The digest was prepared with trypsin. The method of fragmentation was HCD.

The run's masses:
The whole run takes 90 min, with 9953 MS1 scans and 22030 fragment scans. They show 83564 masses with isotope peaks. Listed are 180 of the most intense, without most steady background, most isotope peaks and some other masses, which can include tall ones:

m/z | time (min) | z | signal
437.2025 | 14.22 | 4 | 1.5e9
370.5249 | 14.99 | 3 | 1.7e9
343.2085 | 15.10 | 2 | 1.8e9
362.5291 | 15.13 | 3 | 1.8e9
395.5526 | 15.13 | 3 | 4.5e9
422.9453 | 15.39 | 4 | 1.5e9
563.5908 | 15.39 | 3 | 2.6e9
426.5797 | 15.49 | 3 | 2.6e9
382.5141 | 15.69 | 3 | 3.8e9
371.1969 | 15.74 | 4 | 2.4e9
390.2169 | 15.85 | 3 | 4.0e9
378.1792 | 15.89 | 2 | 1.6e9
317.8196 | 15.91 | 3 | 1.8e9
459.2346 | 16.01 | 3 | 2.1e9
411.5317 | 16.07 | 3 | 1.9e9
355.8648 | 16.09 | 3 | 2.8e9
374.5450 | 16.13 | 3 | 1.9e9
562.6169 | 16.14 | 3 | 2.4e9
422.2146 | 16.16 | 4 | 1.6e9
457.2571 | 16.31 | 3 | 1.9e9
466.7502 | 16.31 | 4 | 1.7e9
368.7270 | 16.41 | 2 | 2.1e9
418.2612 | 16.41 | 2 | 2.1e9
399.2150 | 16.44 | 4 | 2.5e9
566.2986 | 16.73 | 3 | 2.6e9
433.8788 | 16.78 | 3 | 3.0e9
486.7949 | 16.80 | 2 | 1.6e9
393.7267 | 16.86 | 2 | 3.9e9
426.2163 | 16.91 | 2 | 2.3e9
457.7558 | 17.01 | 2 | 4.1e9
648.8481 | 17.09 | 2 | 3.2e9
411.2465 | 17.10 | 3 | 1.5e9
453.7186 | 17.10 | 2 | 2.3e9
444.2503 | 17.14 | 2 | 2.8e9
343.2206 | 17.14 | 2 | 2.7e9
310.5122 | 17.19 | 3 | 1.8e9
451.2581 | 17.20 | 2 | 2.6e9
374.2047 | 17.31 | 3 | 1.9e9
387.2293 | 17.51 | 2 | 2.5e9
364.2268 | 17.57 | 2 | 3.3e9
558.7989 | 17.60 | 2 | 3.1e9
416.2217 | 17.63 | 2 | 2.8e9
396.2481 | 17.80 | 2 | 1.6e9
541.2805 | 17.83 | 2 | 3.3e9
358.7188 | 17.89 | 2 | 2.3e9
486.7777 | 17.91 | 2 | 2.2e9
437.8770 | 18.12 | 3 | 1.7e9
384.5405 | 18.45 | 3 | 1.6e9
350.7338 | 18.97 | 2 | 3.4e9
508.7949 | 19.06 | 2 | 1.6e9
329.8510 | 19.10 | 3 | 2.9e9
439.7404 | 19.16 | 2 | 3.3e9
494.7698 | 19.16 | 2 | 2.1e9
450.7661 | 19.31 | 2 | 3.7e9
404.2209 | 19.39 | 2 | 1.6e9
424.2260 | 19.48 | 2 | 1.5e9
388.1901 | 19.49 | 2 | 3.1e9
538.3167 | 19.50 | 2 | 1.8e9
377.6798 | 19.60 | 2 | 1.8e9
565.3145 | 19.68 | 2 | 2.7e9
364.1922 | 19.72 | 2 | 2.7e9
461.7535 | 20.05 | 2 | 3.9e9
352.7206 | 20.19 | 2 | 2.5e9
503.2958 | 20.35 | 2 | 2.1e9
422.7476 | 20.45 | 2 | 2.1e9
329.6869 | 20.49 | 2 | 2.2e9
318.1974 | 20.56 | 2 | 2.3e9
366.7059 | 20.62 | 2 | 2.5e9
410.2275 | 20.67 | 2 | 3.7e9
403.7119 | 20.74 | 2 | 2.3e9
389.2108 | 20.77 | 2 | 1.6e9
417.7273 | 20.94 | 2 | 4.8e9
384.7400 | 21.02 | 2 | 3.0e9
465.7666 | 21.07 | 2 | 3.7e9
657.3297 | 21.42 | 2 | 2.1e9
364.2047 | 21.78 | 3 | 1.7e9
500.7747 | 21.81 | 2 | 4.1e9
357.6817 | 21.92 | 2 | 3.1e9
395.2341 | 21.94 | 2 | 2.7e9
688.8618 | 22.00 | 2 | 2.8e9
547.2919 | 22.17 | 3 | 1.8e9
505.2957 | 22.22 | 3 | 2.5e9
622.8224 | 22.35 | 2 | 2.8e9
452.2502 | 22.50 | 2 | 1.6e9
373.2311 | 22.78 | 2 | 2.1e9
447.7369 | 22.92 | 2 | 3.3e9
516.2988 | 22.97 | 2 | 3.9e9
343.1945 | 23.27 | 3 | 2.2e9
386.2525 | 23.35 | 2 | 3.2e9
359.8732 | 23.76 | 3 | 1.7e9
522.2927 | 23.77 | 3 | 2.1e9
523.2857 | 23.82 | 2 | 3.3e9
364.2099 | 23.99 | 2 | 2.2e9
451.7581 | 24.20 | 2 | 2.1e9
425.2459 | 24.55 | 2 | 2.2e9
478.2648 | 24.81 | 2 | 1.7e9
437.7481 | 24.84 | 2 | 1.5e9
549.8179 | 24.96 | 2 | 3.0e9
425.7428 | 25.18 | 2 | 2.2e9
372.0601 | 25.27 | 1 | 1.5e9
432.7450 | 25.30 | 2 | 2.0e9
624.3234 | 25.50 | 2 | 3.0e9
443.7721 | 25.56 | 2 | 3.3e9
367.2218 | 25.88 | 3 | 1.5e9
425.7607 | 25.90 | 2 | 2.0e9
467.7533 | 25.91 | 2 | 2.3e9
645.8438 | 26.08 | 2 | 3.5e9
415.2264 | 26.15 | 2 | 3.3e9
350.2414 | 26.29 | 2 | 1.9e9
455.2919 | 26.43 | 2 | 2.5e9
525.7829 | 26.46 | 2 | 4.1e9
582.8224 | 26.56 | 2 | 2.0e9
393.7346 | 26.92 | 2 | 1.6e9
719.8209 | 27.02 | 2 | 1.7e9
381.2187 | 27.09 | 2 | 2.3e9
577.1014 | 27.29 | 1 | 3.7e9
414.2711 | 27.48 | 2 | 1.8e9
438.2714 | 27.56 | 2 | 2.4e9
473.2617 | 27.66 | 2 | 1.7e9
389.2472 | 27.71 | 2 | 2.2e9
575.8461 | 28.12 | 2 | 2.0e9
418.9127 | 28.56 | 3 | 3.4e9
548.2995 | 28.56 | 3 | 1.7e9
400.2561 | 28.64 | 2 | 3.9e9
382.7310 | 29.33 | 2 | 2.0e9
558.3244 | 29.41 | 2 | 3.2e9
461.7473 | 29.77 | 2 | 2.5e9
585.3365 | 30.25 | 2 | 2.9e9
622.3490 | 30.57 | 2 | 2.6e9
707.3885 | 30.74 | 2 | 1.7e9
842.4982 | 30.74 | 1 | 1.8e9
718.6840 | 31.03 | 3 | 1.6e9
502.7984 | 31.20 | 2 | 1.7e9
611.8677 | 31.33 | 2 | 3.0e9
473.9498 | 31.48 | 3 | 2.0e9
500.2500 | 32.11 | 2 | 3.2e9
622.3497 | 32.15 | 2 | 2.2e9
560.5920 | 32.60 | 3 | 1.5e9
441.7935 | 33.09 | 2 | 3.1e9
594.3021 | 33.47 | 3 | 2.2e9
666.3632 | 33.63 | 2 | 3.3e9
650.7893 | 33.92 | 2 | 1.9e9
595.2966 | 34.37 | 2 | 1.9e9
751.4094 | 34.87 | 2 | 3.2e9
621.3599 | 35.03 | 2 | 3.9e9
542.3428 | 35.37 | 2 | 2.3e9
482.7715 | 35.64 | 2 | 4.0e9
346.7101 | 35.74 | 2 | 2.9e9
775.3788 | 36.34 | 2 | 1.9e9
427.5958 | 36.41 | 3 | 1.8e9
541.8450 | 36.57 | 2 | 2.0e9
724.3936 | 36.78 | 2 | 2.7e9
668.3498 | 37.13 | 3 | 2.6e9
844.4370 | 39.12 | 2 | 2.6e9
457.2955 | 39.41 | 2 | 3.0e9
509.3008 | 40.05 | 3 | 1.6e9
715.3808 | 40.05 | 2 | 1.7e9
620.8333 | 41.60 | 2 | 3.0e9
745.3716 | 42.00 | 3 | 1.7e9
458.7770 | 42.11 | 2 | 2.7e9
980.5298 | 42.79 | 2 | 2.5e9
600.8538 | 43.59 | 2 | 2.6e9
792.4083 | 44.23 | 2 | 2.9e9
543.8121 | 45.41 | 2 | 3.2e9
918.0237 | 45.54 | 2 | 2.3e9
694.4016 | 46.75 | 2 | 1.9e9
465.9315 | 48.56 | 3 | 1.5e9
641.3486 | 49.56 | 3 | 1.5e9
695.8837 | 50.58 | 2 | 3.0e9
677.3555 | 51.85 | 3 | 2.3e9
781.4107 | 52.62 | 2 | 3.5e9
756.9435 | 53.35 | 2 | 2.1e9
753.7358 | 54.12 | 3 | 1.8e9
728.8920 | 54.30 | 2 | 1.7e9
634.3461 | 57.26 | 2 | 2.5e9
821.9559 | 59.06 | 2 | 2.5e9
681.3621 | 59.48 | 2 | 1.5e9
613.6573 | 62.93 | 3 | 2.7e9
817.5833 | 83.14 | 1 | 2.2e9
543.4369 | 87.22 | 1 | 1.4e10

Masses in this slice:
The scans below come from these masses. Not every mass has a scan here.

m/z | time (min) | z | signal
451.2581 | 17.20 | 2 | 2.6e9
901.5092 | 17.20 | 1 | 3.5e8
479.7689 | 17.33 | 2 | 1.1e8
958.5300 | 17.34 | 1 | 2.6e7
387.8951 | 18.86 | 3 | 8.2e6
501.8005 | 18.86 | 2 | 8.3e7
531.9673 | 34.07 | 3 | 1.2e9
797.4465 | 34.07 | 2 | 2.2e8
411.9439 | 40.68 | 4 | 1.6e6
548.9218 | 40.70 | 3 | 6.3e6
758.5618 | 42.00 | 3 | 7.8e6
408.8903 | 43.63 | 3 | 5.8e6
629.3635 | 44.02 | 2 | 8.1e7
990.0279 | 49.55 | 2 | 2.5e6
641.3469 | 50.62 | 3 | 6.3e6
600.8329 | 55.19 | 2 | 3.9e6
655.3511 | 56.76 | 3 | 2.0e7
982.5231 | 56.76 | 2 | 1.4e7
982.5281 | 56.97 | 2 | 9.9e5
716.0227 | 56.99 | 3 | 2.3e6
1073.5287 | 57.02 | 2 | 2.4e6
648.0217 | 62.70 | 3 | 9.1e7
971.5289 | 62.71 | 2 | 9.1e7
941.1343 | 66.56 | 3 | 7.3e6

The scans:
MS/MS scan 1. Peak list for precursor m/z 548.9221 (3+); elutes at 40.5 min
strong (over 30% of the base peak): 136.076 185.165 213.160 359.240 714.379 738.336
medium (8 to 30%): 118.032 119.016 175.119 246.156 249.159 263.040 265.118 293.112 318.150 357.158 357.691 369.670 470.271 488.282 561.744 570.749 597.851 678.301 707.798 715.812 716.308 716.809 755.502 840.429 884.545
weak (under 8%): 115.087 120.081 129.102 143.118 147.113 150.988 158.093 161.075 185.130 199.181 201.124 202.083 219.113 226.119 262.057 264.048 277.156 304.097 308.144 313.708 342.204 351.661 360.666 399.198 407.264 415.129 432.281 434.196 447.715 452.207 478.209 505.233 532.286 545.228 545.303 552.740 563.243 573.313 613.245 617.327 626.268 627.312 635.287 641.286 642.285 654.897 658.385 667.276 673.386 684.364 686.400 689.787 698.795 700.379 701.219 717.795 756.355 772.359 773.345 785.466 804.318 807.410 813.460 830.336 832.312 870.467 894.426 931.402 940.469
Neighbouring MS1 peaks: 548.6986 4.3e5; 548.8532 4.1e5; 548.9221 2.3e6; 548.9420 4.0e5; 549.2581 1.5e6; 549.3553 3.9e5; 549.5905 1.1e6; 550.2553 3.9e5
Possible identities:
1. VLYEMDGVPEELAR with an aluminium ion in place of three protons (+23.958 Da) (unlocalised) [fairly high, 90%]
Assigned peaks: 185.17 a2 | 359.24 y3 | 136.08 imm. Y | 213.16 b2 | 714.38 y6 | 175.12 y1 | 246.16 y2 | 716.81 y12 2+ | 561.74 y10-H2O 2+ | 570.75 y10 2+ | 488.28 y4 | 293.11 internal-YE | 357.69 y6 2+ | 265.12 internal-YE-CO | 249.16 internal-LY-CO | 707.80 y12-H2O 2+ | 470.27 y4-H2O | 626.27 y11-H2O 2+ | 832.31 b7 | 617.33 y5 | 804.32 a7 | 185.13 internal-LA | 505.23 y9 2+ | 870.47 y8 | 158.09 y1-NH3 | 773.35 y13 2+ | 277.16 internal-LY

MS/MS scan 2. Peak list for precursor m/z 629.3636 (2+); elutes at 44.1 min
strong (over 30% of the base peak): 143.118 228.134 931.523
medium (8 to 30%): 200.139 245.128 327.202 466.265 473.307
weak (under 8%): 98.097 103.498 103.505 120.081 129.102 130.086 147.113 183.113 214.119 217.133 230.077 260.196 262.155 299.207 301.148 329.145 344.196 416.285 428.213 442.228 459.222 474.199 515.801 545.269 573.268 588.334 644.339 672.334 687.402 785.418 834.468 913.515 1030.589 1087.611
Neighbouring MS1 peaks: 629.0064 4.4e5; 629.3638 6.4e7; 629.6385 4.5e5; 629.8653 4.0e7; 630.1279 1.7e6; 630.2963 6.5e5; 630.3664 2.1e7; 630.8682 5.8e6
Possible identities:
1. [+57.0215]-IGVPFVDGGVIK [fairly high, 85%]
Assigned peaks: 228.13 b2 | 931.52 y9 | 143.12 a1 | 327.20 b3 | 200.14 a2 | 466.27 y9 2+ | 245.13 internal-PF | 473.31 y5 | 217.13 internal-PF-CO | 687.40 y7 | 299.21 a3 | 1087.61 y11 | 459.22 internal-PFVD | 588.33 y6 | 344.20 internal-VPF | 573.27 internal-PFVDGG | 329.15 internal-VDGG | 834.47 y8 | 785.42 b7 | 1030.59 y10 | 260.20 y2 | 147.11 y1 | 515.80 y10 2+ | 129.10 y1-H2O | 214.12 internal-GGV | 416.29 y4 | 130.09 y1-NH3 | 230.08 internal-DGG | 913.52 y9-H2O | 120.08 imm. F

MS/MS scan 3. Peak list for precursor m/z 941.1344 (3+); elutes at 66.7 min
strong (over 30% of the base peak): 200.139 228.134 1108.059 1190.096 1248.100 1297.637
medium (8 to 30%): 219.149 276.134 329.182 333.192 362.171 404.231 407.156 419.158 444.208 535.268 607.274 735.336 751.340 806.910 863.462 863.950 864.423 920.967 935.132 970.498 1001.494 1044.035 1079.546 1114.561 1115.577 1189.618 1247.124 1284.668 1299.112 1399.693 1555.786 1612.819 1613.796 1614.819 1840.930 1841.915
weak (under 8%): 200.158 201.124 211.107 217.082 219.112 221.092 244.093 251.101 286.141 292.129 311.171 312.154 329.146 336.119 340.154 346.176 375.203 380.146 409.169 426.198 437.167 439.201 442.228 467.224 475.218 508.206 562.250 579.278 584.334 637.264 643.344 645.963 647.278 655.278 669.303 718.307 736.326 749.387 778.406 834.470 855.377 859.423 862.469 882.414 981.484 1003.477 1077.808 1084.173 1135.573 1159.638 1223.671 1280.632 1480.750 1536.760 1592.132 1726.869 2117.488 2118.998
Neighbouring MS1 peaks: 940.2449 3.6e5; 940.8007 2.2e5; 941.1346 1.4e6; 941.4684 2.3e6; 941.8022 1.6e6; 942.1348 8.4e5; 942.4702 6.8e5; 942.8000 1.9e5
Possible identities:
1. NLTDYGAFVDLGGVDGLLHITDMAWK [high, 99%]
Assigned peaks: 200.14 a2 | 228.13 b2 | 1108.06 y21 2+ | 1297.64 y24 2+ | 970.50 y18 2+ | 1044.04 y19 2+ | 920.97 y17 2+ | 1001.49 y8 | 751.34 y6 | 864.42 y7 | 333.19 y2 | 1247.12 y23 2+ | 1399.69 y12 | 1284.67 y11 | 444.21 b4 | 863.46 y16 2+ | 1189.62 y22 2+ | 1079.55 y20 2+ | 329.18 b3 | 535.27 y4 | 1612.82 y15 | 806.91 y15 2+ | 1840.93 y17 | 407.16 internal-DYGA | 735.34 b7 | 276.13 internal-GAF | 1114.56 y9 | 362.17 internal-FVD | 607.27 b5 | 1555.79 y14 | 404.23 y3 | 935.13 prec-H2O 3+ | 419.16 internal-TDMA | 211.11 b2-NH3 | 579.28 a5 | 336.12 internal-DYG | 647.28 b6-NH3 | 778.41 y14 2+ | 718.31 b7-NH3 | 221.09 internal-YG | 426.20 b4-H2O | 311.17 b3-H2O | 219.11 internal-AF | 329.15 internal-GGVD | 467.22 internal-HITD | 292.13 internal-YGA | 981.48 b9 | 882.41 b8 | 1135.57 b22-NH3 2+ | 312.15 b3-NH3 | 1480.75 y13-H2O | 439.20 internal-YGAF | 375.20 internal-GAFV | 286.14 internal-DLG | 437.17 internal-TDYG | 380.15 internal-TDY | 217.08 internal-TD

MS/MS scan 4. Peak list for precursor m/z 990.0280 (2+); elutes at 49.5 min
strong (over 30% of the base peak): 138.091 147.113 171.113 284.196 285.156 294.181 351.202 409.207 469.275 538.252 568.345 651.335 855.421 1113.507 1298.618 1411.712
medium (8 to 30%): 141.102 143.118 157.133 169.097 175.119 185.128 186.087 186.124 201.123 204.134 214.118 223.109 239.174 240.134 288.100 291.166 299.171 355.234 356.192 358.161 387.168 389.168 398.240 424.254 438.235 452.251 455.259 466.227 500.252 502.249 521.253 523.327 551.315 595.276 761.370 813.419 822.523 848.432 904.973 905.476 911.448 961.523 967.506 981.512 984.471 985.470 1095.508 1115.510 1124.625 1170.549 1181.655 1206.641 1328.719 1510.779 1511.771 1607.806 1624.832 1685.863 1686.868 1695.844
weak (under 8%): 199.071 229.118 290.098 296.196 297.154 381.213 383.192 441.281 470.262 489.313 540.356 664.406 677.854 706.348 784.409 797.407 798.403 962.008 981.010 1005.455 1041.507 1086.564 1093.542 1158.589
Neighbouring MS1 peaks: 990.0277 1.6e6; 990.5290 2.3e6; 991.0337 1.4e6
Possible identities:
1. VAIANVLK[+57.0215]EEGFIEDFK [medium, 75%]
Assigned peaks: 294.18 y2 | 1411.71 y11 | 1298.62 y10 | 1113.51 y9 | 568.35 b6 | 171.11 b2 | 538.25 y4 | 284.20 b3 | 855.42 y7 | 147.11 y1 | 469.28 b5 | 285.16 internal-ANV | 409.21 y3 | 651.34 y5 | 848.43 y14 2+ | 299.17 internal-IAN | 143.12 a2 | 452.25 b5-NH3 | 186.12 internal-NV-CO | 981.51 prec-NH3 2+ | 186.09 internal-AN | 1624.83 y13 | 551.32 b6-NH3 | 398.24 internal-IANV | 1124.63 b10 | 185.13 internal-AI | 358.16 internal-IED | 157.13 internal-AI-CO | 355.23 b4 | 214.12 internal-NV | 1095.51 y9-H2O | 984.47 y8 | 1328.72 b12 | 1511.77 y12 13C | 1695.84 y14 | 1510.78 y12 | 1181.66 b11 | 1685.86 b15 | 904.97 y15 2+ | 1607.81 y13-NH3 | 981.01 prec-H2O 2+ | 798.40 y6 | 706.35 y11 2+ | 441.28 a5 | 664.41 b7-NH3

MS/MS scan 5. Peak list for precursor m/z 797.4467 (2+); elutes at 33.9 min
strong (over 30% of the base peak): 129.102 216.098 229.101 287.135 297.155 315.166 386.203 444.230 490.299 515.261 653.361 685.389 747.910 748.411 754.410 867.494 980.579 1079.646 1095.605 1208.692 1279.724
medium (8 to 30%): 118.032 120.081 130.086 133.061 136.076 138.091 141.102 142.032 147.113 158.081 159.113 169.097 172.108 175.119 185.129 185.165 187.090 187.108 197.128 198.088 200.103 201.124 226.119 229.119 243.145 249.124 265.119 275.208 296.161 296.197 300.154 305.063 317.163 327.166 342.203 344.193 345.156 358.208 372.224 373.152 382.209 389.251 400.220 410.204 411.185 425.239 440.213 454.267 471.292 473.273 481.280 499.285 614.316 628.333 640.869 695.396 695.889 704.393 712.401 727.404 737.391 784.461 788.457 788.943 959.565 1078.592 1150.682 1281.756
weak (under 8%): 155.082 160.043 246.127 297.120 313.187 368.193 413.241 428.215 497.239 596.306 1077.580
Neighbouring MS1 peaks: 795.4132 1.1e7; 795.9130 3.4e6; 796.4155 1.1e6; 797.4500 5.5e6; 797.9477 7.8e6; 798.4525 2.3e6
Possible identities:
1. VSQALDILTYTNKK [high, 99%]
Assigned peaks: 1095.61 y9 | 867.49 y7 | 754.41 y6 | 386.20 b4 | 1208.69 y10 | 129.10 y1-H2O | 287.14 internal-SQA | 216.10 internal-SQ | 297.16 b3-H2O | 1279.72 y11 | 980.58 y8 | 490.30 y4 | 653.36 y5 | 315.17 b3 | 748.41 y13 2+ 13C | 747.91 y13 2+ | 389.25 y3 | 614.32 b6 | 695.89 y12-NH3 2+ | 147.11 y1 | 704.39 y12 2+ | 200.10 internal-QA | 400.22 internal-SQAL | 169.10 b2-H2O | 243.15 internal-NK | 275.21 y2 | 159.11 a2 | 727.40 b7 | 300.15 internal-ALD | 372.22 y3-NH3 | 201.12 internal-LD-CO | 136.08 imm. Y | 187.11 b2 | 172.11 internal-QA-CO | 229.12 internal-LD | 130.09 y1-NH3 | 342.20 internal-LDI | 499.29 b5 | 185.13 internal-AL | 358.21 a4 | 344.19 internal-TNK | 265.12 internal-TY | 425.24 y7-H2O 2+ | 473.27 y4-NH3 | 695.40 y12-H2O 2+ | 737.39 y6-NH3 | 481.28 b5-H2O | 471.29 a5 | 198.09 internal-SQ-H2O | 428.22 internal-QALD | 313.19 internal-QAL | 413.24 internal-ALDI | 368.19 b4-H2O | 596.31 b6-H2O

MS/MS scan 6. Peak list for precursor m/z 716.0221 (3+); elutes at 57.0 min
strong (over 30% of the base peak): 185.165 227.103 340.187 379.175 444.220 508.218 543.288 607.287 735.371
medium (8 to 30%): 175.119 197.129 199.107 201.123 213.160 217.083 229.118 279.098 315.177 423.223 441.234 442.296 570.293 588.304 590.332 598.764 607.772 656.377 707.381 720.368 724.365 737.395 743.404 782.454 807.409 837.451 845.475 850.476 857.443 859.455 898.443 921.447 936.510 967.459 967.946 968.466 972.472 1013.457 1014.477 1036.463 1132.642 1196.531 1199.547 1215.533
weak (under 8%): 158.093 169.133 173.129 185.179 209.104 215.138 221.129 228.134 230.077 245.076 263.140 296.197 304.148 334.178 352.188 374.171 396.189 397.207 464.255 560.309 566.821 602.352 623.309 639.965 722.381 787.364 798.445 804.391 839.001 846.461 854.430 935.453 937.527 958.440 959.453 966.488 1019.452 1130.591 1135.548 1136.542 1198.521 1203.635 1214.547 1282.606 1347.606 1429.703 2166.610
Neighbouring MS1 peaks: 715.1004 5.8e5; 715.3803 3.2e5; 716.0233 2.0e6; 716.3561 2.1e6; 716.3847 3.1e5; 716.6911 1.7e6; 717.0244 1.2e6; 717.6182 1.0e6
Possible identities:
1. IVPELTFFYDNSLVEGM[+15.9949]R [high, 99%]
Assigned peaks: 607.29 y5 | 508.22 y4 | 185.17 a2 | 543.29 y5-CH4SO | 444.22 y4-CH4SO | 340.19 internal-PEL | 379.18 y3 | 735.37 internal-PELTFF | 720.37 y6 | 315.18 y3-CH4SO | 213.16 b2 | 807.41 y7 | 656.38 y6-CH4SO | 175.12 y1 | 921.45 y8 | 588.30 internal-PELTF | 441.23 internal-PELT | 782.45 b7-H2O | 857.44 y8-CH4SO | 972.47 y9-CH4SO | 743.40 y7-CH4SO | 967.46 y16 2+ | 1199.55 y10 | 1036.46 y9 | 304.15 y5 2+ | 1282.61 y11-CH4SO | 1019.45 y9-NH3 | 958.44 y16-H2O 2+ | 396.19 internal-TFF | 158.09 y1-NH3 | 935.45 y16-CH4SO 2+

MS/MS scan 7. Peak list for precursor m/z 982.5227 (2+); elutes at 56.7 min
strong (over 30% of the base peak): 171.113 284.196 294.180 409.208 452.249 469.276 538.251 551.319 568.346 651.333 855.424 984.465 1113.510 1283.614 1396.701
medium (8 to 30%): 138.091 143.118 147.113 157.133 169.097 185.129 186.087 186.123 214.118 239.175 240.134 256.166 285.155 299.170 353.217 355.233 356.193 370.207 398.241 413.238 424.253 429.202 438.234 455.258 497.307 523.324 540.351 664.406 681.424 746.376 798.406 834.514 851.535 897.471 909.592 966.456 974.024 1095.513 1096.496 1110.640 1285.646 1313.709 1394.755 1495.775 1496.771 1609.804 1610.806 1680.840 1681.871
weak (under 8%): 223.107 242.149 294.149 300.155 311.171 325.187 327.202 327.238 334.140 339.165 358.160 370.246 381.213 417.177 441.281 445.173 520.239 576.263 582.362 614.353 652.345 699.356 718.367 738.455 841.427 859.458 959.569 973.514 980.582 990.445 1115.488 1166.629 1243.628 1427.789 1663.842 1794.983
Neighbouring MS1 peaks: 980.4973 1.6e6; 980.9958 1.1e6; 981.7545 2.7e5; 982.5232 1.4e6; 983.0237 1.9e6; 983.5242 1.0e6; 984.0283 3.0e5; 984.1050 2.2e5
Possible identities:
1. VAIANVLK[+42.0106]EEGFIEDFK [fairly high, 90%]
Assigned peaks: 1396.70 y11 | 1283.61 y10 | 1113.51 y9 | 855.42 y7 | 538.25 y4 | 284.20 b3 | 568.35 b6 | 984.47 y8 | 294.18 y2 | 551.32 b6-NH3 | 409.21 y3 | 452.25 b5-NH3 | 171.11 b2 | 469.28 b5 | 651.33 y5 | 1610.81 y13 13C | 285.16 internal-ANV | 1609.80 y13 | 186.09 internal-AN | 1496.77 y12 13C | 1495.78 y12 | 147.11 y1 | 355.23 b4 | 398.24 internal-IANV | 143.12 a2 | 851.54 b8 | 1680.84 y14 | 798.41 y6 | 185.13 internal-AI | 681.42 b7 | 966.46 y8-H2O | 897.47 y15 2+ | 299.17 internal-IAN | 497.31 internal-NVLK[+42.0106] | 664.41 b7-NH3 | 540.35 a6 | 214.12 internal-NV | 413.24 internal-LK[+42.0106]E | 974.02 prec-H2O 2+ 13C | 1313.71 b12 | 186.12 internal-NV-CO | 157.13 internal-AI-CO | 834.51 b8-NH3 | 256.17 internal-AIA | 370.21 internal-AIAN | 327.20 internal-NVL | 358.16 internal-IED | 1166.63 b11 | 980.58 b9 | 520.24 y4-H2O | 327.24 a4 | 300.16 internal-K[+42.0106]E | 441.28 a5 | 973.51 prec-H2O 2+ | 334.14 internal-EGF

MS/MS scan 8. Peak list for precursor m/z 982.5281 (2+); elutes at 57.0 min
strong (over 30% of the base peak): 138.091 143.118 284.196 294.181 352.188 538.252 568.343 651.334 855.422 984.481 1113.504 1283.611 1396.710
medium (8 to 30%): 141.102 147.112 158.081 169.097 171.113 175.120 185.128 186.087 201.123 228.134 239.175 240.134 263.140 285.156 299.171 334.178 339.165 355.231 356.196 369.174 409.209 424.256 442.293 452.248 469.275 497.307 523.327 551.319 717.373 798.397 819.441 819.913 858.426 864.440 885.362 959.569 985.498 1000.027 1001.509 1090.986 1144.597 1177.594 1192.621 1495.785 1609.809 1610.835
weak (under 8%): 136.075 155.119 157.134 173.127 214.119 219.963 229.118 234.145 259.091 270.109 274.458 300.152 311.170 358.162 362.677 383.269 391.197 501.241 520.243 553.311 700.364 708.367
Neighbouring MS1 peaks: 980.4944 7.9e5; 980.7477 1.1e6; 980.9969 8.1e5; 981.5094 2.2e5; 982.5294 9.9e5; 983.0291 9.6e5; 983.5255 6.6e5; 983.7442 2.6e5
Same precursor as scan 7 and at about the same time. Recurring here: scan 7's y5, y6, y7, y9, y10, y11, y12 and y13.
Possible identities:
1. VAIANVLK[+42.0106]EEGFIEDFK [fairly high, 90%]
Assigned peaks: 1396.71 y11 | 1283.61 y10 | 1113.50 y9 | 538.25 y4 | 855.42 y7 | 143.12 a2 | 568.34 b6 | 284.20 b3 | 294.18 y2 | 651.33 y5 | 409.21 y3 | 1609.81 y13 | 171.11 b2 | 147.11 y1 | 186.09 internal-AN | 452.25 b5-NH3 | 798.40 y6 | 285.16 internal-ANV | 469.28 b5 | 551.32 b6-NH3 | 1495.79 y12 | 185.13 internal-AI | 355.23 b4 | 497.31 internal-NVLK[+42.0106] | 299.17 internal-IAN | 391.20 y3-H2O | 358.16 internal-IED | 520.24 y4-H2O | 300.15 internal-K[+42.0106]E | 214.12 internal-NV | 157.13 internal-AI-CO | 259.09 internal-EE

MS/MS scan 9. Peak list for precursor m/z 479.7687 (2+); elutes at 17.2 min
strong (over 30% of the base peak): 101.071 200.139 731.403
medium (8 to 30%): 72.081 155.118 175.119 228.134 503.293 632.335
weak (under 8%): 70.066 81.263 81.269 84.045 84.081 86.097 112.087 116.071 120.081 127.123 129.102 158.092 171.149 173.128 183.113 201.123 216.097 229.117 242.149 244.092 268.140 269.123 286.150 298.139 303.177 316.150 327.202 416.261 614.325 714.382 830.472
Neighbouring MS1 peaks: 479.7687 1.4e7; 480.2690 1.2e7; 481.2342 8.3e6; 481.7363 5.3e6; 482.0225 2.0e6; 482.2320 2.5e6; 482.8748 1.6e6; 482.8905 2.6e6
Possible identities:
1. [+57.0215]-AVVESIQR [fairly high, 85%]
Assigned peaks: 200.14 a2 | 731.40 y6 | 101.07 a1 | 228.13 b2 | 72.08 imm. V | 632.34 y5 | 503.29 y4 | 175.12 y1 | 286.15 y2-NH3 | 183.11 internal-SI-H2O | 830.47 y7 | 86.10 imm. L/I | 316.15 internal-VES | 229.12 internal-VE | 327.20 b3 | 201.12 internal-SI | 303.18 y2 | 298.14 internal-VES-H2O | 614.33 y5-H2O | 416.26 y3 | 173.13 internal-SI-CO | 84.05 imm. E-H2O | 714.38 y6-NH3 | 112.09 imm. R-NH3 | 158.09 y1-NH3 | 242.15 internal-IQ

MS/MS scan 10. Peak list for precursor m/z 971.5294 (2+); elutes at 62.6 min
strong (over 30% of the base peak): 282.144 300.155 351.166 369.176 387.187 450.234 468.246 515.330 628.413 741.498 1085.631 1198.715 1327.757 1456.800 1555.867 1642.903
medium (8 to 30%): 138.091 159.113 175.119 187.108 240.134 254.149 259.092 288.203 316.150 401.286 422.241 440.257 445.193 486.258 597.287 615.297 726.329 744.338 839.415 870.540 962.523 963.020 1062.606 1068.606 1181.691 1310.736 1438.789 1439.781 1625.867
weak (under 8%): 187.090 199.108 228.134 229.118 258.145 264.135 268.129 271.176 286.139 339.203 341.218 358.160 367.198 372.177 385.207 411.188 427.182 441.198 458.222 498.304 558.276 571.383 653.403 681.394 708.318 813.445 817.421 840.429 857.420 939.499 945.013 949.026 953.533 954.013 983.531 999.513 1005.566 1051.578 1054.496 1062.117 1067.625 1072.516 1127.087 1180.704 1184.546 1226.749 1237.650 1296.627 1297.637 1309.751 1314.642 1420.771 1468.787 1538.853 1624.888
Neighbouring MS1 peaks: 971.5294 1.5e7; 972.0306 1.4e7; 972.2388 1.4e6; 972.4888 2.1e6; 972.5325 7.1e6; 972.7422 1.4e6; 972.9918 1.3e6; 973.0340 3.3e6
Possible identities:
1. EK[+42.0106]SVEELNTELLNLLR [fairly high, 85%]
Assigned peaks: 1085.63 y9 | 1456.80 y12 | 282.14 b2-H2O | 1642.90 y14 | 1198.72 y10 | 369.18 b3-H2O | 1327.76 y11 | 300.16 b2 | 515.33 y4 | 741.50 y6 | 628.41 y5 | 387.19 b3 | 468.25 b4-H2O | 1555.87 y13 | 175.12 y1 | 870.54 y7 | 1068.61 y9-NH3 | 288.20 y2 | 401.29 y3 | 1439.78 y12-NH3 | 726.33 b6-H2O | 963.02 prec-NH3 2+ | 1438.79 y12-H2O | 597.29 b5-H2O | 445.19 internal-SVEE | 486.26 b4 | 839.42 b7-H2O | 1310.74 y11-NH3 | 744.34 b6 | 259.09 internal-EE | 615.30 b5 | 316.15 internal-SVE | 962.52 prec-H2O 2+ | 1625.87 y14-NH3 | 240.13 internal-K[+42.0106]S-H2O | 187.11 internal-SV | 1181.69 y10-NH3 | 159.11 internal-SV-CO | 1309.75 y11-H2O | 857.42 b7 | 229.12 internal-VE | 258.15 internal-K[+42.0106]S | 1067.63 y9-H2O | 341.22 internal-LLN | 1624.89 y14-H2O | 498.30 y4-NH3 | 1054.50 b9-H2O | 358.16 internal-VEE | 228.13 internal-LN | 1314.64 b11 | 1180.70 y10-H2O | 372.18 internal-EEL | 813.45 y14-NH3 2+ | 1538.85 y13-NH3 | 458.22 internal-ELNT | 1297.64 b11-H2O 13C | 271.18 y2-NH3 | 1072.52 b9 | 1296.63 b11-H2O

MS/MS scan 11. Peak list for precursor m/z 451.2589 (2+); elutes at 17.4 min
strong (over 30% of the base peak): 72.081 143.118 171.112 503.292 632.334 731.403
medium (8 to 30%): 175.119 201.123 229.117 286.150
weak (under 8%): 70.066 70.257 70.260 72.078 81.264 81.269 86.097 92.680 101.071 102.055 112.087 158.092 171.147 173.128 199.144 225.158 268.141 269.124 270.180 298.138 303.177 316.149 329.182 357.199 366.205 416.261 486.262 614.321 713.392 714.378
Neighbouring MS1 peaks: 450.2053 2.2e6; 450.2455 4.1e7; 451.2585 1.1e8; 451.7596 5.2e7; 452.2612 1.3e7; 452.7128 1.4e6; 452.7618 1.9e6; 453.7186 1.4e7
Compared with scan 9, the neutral mass is about 57.02 Da lighter. Recurring here: that scan's y1, y2, y3, y4, y5 and y6. Moved by the same mass: scan 9's b2 to 171.11, b3 to 270.18.
Possible identities:
1. AVVESIQR [high, 99%]
Assigned peaks: 143.12 a2 | 72.08 imm. V | 171.11 b2 | 731.40 y6 | 632.33 y5 | 503.29 y4 | 201.12 internal-SI | 229.12 internal-VE | 175.12 y1 | 286.15 y2-NH3 | 366.21 y6 2+ | 270.18 b3 | 86.10 imm. L/I | 614.32 y5-H2O | 303.18 y2 | 316.15 internal-VES | 171.15 internal-VV-CO | 416.26 y3 | 298.14 internal-VES-H2O | 357.20 y6-H2O 2+ | 101.07 imm. Q | 102.06 imm. E | 173.13 internal-SI-CO | 158.09 y1-NH3 | 714.38 y6-NH3 | 112.09 imm. R-NH3 | 199.14 internal-VV | 329.18 internal-SIQ | 713.39 y6-H2O

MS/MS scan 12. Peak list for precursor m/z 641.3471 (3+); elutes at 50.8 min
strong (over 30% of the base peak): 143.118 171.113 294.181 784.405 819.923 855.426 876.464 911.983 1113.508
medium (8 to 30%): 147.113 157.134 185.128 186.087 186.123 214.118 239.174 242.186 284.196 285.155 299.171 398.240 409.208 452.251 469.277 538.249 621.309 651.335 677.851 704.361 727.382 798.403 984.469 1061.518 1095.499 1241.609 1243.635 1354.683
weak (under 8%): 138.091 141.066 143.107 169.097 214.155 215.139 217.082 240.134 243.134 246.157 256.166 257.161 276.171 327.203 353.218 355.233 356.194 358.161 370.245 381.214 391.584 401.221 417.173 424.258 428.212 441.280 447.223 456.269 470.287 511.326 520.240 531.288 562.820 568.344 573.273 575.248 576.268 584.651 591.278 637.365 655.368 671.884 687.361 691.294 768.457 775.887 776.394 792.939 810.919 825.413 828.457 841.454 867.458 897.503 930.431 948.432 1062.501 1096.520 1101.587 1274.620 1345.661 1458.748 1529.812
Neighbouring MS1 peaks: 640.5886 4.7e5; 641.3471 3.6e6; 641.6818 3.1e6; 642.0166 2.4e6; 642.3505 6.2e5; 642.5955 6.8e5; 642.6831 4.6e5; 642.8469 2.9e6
Relative to scan 7, this peptide measures about 42.01 Da lighter. Shared peaks include scan 7's y2, y3, y4, y5, y6, y7, y8 and y9. Shifted by that mass, divided by the ion's charge: that scan's y10 to 1241.61, y11 to 1354.68, y15 2+ to 876.46.
Possible identities:
1. VAIANVLKEEGFIEDFK [high, 99%]
Assigned peaks: 876.46 y15 2+ | 171.11 b2 | 819.92 y14 2+ | 911.98 y16 2+ | 294.18 y2 | 143.12 a2 | 784.41 y13 2+ | 855.43 y7 | 1113.51 y9 | 1241.61 y10 | 285.16 internal-ANV | 186.09 internal-AN | 538.25 y4 | 651.34 y5 | 157.13 internal-AI-CO | 299.17 internal-IAN | 984.47 y8 | 284.20 b3 | 677.85 y11 2+ | 398.24 internal-IANV | 409.21 y3 | 147.11 y1 | 1354.68 y11 | 185.13 internal-AI | 186.12 internal-NV-CO | 214.12 internal-NV | 621.31 y10 2+ | 798.40 y6 | 727.38 y12 2+ | 452.25 b5-NH3 | 242.19 internal-LK | 469.28 b5 | 1095.50 y9-H2O | 243.13 internal-IE | 358.16 internal-IED | 520.24 y4-H2O | 568.34 b6 | 355.23 b4 | 867.46 y15-H2O 2+ | 810.92 y14-H2O 2+ | 776.39 y13-NH3 2+ 13C | 441.28 a5 | 256.17 internal-AIA | 327.20 internal-NVL | 215.14 internal-IE-CO | 276.17 y2-H2O | 447.22 internal-EGFI | 775.89 y13-NH3 2+ | 428.21 y7 2+ | 562.82 b11 2+

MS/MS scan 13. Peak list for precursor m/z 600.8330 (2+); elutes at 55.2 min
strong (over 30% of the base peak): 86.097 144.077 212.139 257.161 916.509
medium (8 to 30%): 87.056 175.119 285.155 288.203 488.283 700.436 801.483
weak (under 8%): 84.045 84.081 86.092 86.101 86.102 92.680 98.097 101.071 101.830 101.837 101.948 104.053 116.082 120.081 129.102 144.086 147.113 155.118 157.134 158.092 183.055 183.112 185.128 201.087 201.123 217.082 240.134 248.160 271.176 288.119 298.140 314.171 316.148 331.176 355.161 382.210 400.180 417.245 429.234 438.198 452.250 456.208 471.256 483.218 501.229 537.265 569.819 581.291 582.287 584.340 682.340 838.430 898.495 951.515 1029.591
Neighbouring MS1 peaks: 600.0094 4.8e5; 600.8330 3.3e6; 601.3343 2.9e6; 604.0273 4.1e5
Possible identities:
1. NGIDTLK[+42.0106]ELR [fairly high, 90%]
Assigned peaks: 257.16 a3 | 916.51 y7 | 144.08 a2 | 86.10 imm. L/I | 801.48 y6 | 285.16 b3 | 288.20 y2 | 87.06 a1 | 175.12 y1 | 700.44 y5 | 898.50 y7-H2O | 417.25 y3 | 400.18 b4 | 483.22 b5-H2O | 271.18 y2-NH3 | 158.09 y1-NH3 | 501.23 b5 | 1029.59 y8 | 217.08 internal-DT | 84.05 imm. E-H2O

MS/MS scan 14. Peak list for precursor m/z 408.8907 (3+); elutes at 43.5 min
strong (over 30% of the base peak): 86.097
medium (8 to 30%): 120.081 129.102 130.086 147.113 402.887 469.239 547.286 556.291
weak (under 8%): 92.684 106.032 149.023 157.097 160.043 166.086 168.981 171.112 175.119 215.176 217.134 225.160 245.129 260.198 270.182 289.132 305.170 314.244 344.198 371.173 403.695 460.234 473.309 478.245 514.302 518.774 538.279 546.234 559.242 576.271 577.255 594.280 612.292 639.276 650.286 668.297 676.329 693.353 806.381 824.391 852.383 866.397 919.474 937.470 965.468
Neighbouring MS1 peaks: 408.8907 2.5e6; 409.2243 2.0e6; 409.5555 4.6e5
Relative to scan 2, the neutral mass is about 33.06 Da lighter. Shared peaks include scan 2's y1, y2 and y5.
Possible identities:
1. IGVPFVDGGVIK and an aluminium ion in place of three protons (+23.958 Da), position not fixed by the fragments [fairly high, 90%]
Assigned peaks: 86.10 imm. L/I | 547.29 y11-H2O 2+ | 129.10 y1-H2O | 147.11 y1 | 469.24 y9-H2O 2+ | 130.09 y1-NH3 | 120.08 imm. F | 402.89 prec-H2O 3+ | 556.29 y11 2+ | 478.25 y9 2+ | 937.47 y9-H2O | 217.13 internal-PF-CO | 260.20 y2 | 171.11 b2 | 245.13 internal-PF | 965.47 b10 | 866.40 b9 | 594.28 y6-H2O | 693.35 y7-H2O | 612.29 y6 | 473.31 y5 | 157.10 internal-GV | 514.30 b5 | 344.20 internal-VPF | 270.18 b3 | 518.77 y10-H2O 2+

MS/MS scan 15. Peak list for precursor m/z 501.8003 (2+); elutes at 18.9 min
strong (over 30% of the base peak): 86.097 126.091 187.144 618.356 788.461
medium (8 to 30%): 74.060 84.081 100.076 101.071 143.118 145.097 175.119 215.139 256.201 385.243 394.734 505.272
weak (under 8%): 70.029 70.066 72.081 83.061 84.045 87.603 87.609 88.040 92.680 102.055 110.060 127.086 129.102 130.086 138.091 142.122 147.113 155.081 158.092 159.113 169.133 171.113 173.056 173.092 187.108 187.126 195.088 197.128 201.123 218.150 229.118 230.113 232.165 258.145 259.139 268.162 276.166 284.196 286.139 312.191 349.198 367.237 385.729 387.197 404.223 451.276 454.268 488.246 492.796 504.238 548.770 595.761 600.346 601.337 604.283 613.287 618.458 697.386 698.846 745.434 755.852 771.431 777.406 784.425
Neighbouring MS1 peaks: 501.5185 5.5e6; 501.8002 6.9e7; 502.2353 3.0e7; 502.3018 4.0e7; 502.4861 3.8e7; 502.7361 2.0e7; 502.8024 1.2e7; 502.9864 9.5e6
Possible identities:
1. TIK[+42.0106]ITQTR [fairly high, 90%]
Assigned peaks: 187.14 a2 | 86.10 imm. L/I | 788.46 y6 | 126.09 imm. K(ac)-NH3 | 618.36 y5 | 505.27 y4 | 143.12 imm. K(ac) | 215.14 b2 | 385.24 b3 | 394.73 y6 2+ | 256.20 internal-IK[+42.0106]-CO | 101.07 imm. Q | 74.06 a1 | 175.12 y1 | 284.20 internal-IK[+42.0106] | 84.05 imm. Q-NH3 | 259.14 y2-NH3 | 404.22 y3 | 276.17 y2 | 197.13 b2-H2O | 488.25 y4-NH3 | 451.28 y7 2+ | 387.20 y3-NH3 | 158.09 y1-NH3 | 230.11 internal-TQ | 367.24 b3-H2O | 492.80 prec-H2O 2+ | 600.35 y5-H2O | 771.43 y6-NH3 | 385.73 y6-H2O 2+

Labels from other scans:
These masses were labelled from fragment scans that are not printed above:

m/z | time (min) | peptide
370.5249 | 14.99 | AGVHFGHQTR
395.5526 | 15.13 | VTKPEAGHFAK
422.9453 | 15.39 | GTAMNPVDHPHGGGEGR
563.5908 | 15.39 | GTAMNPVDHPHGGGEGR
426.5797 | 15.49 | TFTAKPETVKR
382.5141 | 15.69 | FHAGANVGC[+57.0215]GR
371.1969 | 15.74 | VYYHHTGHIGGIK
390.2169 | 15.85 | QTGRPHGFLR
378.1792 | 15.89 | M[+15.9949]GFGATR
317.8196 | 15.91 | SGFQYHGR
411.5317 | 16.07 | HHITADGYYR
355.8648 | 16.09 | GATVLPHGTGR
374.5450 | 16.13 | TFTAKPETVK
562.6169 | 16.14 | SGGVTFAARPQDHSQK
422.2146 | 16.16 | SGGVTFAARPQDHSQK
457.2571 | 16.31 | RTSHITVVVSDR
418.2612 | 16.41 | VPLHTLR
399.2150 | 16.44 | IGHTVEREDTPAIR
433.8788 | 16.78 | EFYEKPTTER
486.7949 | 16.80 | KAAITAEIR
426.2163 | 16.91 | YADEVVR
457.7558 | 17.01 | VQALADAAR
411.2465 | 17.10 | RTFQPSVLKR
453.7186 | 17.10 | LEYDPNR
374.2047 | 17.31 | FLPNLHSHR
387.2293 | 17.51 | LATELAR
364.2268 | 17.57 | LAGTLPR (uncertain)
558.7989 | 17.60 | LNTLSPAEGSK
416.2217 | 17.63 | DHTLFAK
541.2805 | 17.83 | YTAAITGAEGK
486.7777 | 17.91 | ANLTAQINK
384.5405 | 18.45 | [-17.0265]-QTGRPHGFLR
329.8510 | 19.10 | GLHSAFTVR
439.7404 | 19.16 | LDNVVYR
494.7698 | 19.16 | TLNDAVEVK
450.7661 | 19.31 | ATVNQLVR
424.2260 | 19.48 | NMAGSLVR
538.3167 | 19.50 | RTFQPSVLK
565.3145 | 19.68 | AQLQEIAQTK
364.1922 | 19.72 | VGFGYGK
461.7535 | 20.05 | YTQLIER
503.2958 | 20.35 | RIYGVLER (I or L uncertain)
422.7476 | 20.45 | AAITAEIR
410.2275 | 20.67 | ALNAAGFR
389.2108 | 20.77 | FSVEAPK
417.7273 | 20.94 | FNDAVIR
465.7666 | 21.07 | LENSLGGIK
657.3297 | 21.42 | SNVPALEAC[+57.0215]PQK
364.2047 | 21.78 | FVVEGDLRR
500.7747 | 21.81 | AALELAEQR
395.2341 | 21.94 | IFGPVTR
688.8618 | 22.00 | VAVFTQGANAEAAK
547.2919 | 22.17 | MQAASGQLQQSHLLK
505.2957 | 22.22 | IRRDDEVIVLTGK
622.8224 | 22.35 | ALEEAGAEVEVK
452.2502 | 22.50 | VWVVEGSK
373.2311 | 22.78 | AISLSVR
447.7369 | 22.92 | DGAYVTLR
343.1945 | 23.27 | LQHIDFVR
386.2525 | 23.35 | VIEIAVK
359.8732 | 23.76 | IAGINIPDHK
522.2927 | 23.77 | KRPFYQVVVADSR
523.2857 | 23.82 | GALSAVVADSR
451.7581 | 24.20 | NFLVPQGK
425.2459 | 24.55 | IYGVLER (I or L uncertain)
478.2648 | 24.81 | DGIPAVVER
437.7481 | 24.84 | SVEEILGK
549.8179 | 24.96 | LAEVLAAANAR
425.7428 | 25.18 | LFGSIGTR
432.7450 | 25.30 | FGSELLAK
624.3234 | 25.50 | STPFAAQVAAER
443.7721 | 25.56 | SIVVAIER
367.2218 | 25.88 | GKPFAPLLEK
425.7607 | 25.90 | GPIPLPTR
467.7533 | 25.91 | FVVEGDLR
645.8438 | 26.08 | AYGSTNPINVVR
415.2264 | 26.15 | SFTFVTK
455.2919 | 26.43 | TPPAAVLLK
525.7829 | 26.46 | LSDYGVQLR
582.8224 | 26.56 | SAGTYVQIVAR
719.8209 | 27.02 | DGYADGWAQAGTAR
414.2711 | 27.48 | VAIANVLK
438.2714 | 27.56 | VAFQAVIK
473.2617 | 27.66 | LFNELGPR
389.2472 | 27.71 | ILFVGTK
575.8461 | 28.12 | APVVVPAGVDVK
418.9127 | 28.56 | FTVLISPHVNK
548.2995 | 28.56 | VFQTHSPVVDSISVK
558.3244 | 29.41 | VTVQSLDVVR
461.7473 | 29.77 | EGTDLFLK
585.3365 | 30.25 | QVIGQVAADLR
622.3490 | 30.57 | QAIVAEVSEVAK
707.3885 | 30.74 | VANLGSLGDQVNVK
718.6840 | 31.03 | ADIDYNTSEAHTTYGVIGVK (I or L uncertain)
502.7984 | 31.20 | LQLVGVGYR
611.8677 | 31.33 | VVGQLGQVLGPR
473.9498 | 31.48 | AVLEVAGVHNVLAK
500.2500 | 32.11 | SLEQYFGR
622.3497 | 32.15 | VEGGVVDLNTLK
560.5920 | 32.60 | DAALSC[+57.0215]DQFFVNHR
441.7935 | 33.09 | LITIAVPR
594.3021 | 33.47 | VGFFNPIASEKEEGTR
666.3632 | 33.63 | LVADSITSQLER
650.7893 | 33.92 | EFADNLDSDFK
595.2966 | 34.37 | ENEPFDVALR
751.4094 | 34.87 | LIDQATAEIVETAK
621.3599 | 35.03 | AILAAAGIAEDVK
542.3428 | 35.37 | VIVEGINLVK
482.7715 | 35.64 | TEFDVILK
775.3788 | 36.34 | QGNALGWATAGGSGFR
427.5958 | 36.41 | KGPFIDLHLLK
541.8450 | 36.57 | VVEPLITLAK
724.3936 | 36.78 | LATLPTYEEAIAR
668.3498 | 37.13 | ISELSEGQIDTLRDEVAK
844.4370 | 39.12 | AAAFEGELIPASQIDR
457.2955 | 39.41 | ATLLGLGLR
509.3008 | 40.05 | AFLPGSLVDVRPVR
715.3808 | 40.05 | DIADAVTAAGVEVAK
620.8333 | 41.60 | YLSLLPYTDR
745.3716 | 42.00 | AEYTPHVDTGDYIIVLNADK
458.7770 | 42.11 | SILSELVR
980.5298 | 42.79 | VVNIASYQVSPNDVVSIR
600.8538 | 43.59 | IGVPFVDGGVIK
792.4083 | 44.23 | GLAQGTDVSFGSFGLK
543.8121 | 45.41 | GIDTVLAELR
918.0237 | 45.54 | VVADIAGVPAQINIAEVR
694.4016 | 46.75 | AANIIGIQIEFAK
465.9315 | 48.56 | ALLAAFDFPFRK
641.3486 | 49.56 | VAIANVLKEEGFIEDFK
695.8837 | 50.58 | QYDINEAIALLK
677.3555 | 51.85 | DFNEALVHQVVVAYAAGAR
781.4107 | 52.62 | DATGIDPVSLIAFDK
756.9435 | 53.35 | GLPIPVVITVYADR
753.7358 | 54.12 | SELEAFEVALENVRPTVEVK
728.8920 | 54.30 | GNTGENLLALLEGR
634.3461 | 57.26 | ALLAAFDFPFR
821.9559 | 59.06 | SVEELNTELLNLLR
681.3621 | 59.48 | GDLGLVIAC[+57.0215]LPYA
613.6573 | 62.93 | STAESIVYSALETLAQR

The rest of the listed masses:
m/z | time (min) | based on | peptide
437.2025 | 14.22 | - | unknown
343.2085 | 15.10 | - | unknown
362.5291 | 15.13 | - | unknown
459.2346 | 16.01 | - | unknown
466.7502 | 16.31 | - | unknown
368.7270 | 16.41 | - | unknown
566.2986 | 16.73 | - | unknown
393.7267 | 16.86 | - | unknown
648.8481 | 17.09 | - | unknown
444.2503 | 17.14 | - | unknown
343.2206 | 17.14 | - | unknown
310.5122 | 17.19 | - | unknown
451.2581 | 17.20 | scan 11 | AVVESIQR
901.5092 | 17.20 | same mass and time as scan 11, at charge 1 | AVVESIQR
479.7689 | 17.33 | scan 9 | [+57.0215]-AVVESIQR
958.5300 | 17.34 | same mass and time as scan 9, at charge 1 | [+57.0215]-AVVESIQR
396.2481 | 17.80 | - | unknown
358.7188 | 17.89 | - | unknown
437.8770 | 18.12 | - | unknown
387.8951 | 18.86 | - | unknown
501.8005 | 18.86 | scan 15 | TIK[+42.0106]ITQTR
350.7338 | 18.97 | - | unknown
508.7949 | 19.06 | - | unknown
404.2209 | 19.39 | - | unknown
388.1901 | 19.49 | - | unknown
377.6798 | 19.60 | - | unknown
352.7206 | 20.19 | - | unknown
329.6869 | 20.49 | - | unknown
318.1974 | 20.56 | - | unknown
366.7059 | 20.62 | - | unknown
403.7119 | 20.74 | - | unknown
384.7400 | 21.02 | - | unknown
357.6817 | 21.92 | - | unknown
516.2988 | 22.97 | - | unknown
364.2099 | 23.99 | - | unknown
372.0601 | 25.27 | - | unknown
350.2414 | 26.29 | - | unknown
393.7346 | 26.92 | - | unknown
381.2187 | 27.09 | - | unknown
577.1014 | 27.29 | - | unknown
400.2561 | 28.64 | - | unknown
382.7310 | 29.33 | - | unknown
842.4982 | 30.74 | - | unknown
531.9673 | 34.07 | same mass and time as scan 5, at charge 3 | VSQALDILTYTNKK
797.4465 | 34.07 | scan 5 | VSQALDILTYTNKK
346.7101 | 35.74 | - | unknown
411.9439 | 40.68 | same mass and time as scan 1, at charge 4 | VLYEMDGVPEELAR plus an aluminium ion in place of three protons (+23.958 Da), site not determined
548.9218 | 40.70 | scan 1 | VLYEMDGVPEELAR and an aluminium ion in place of three protons (+23.958 Da), position not fixed by the fragments
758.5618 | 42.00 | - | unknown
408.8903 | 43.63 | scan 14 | IGVPFVDGGVIK + an aluminium ion in place of three protons (+23.958 Da) (site open)
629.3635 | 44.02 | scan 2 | [+57.0215]-IGVPFVDGGVIK
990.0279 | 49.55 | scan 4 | VAIANVLK[+57.0215]EEGFIEDFK (uncertain)
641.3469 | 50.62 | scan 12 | VAIANVLKEEGFIEDFK
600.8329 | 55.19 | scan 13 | NGIDTLK[+42.0106]ELR
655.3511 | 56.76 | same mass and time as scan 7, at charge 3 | VAIANVLK[+42.0106]EEGFIEDFK
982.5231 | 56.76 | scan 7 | VAIANVLK[+42.0106]EEGFIEDFK
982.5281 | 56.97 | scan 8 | VAIANVLK[+42.0106]EEGFIEDFK
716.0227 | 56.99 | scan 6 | IVPELTFFYDNSLVEGM[+15.9949]R
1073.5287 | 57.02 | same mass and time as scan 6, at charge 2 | IVPELTFFYDNSLVEGM[+15.9949]R
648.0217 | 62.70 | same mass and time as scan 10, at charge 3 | EK[+42.0106]SVEELNTELLNLLR
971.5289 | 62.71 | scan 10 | EK[+42.0106]SVEELNTELLNLLR
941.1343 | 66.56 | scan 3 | NLTDYGAFVDLGGVDGLLHITDMAWK
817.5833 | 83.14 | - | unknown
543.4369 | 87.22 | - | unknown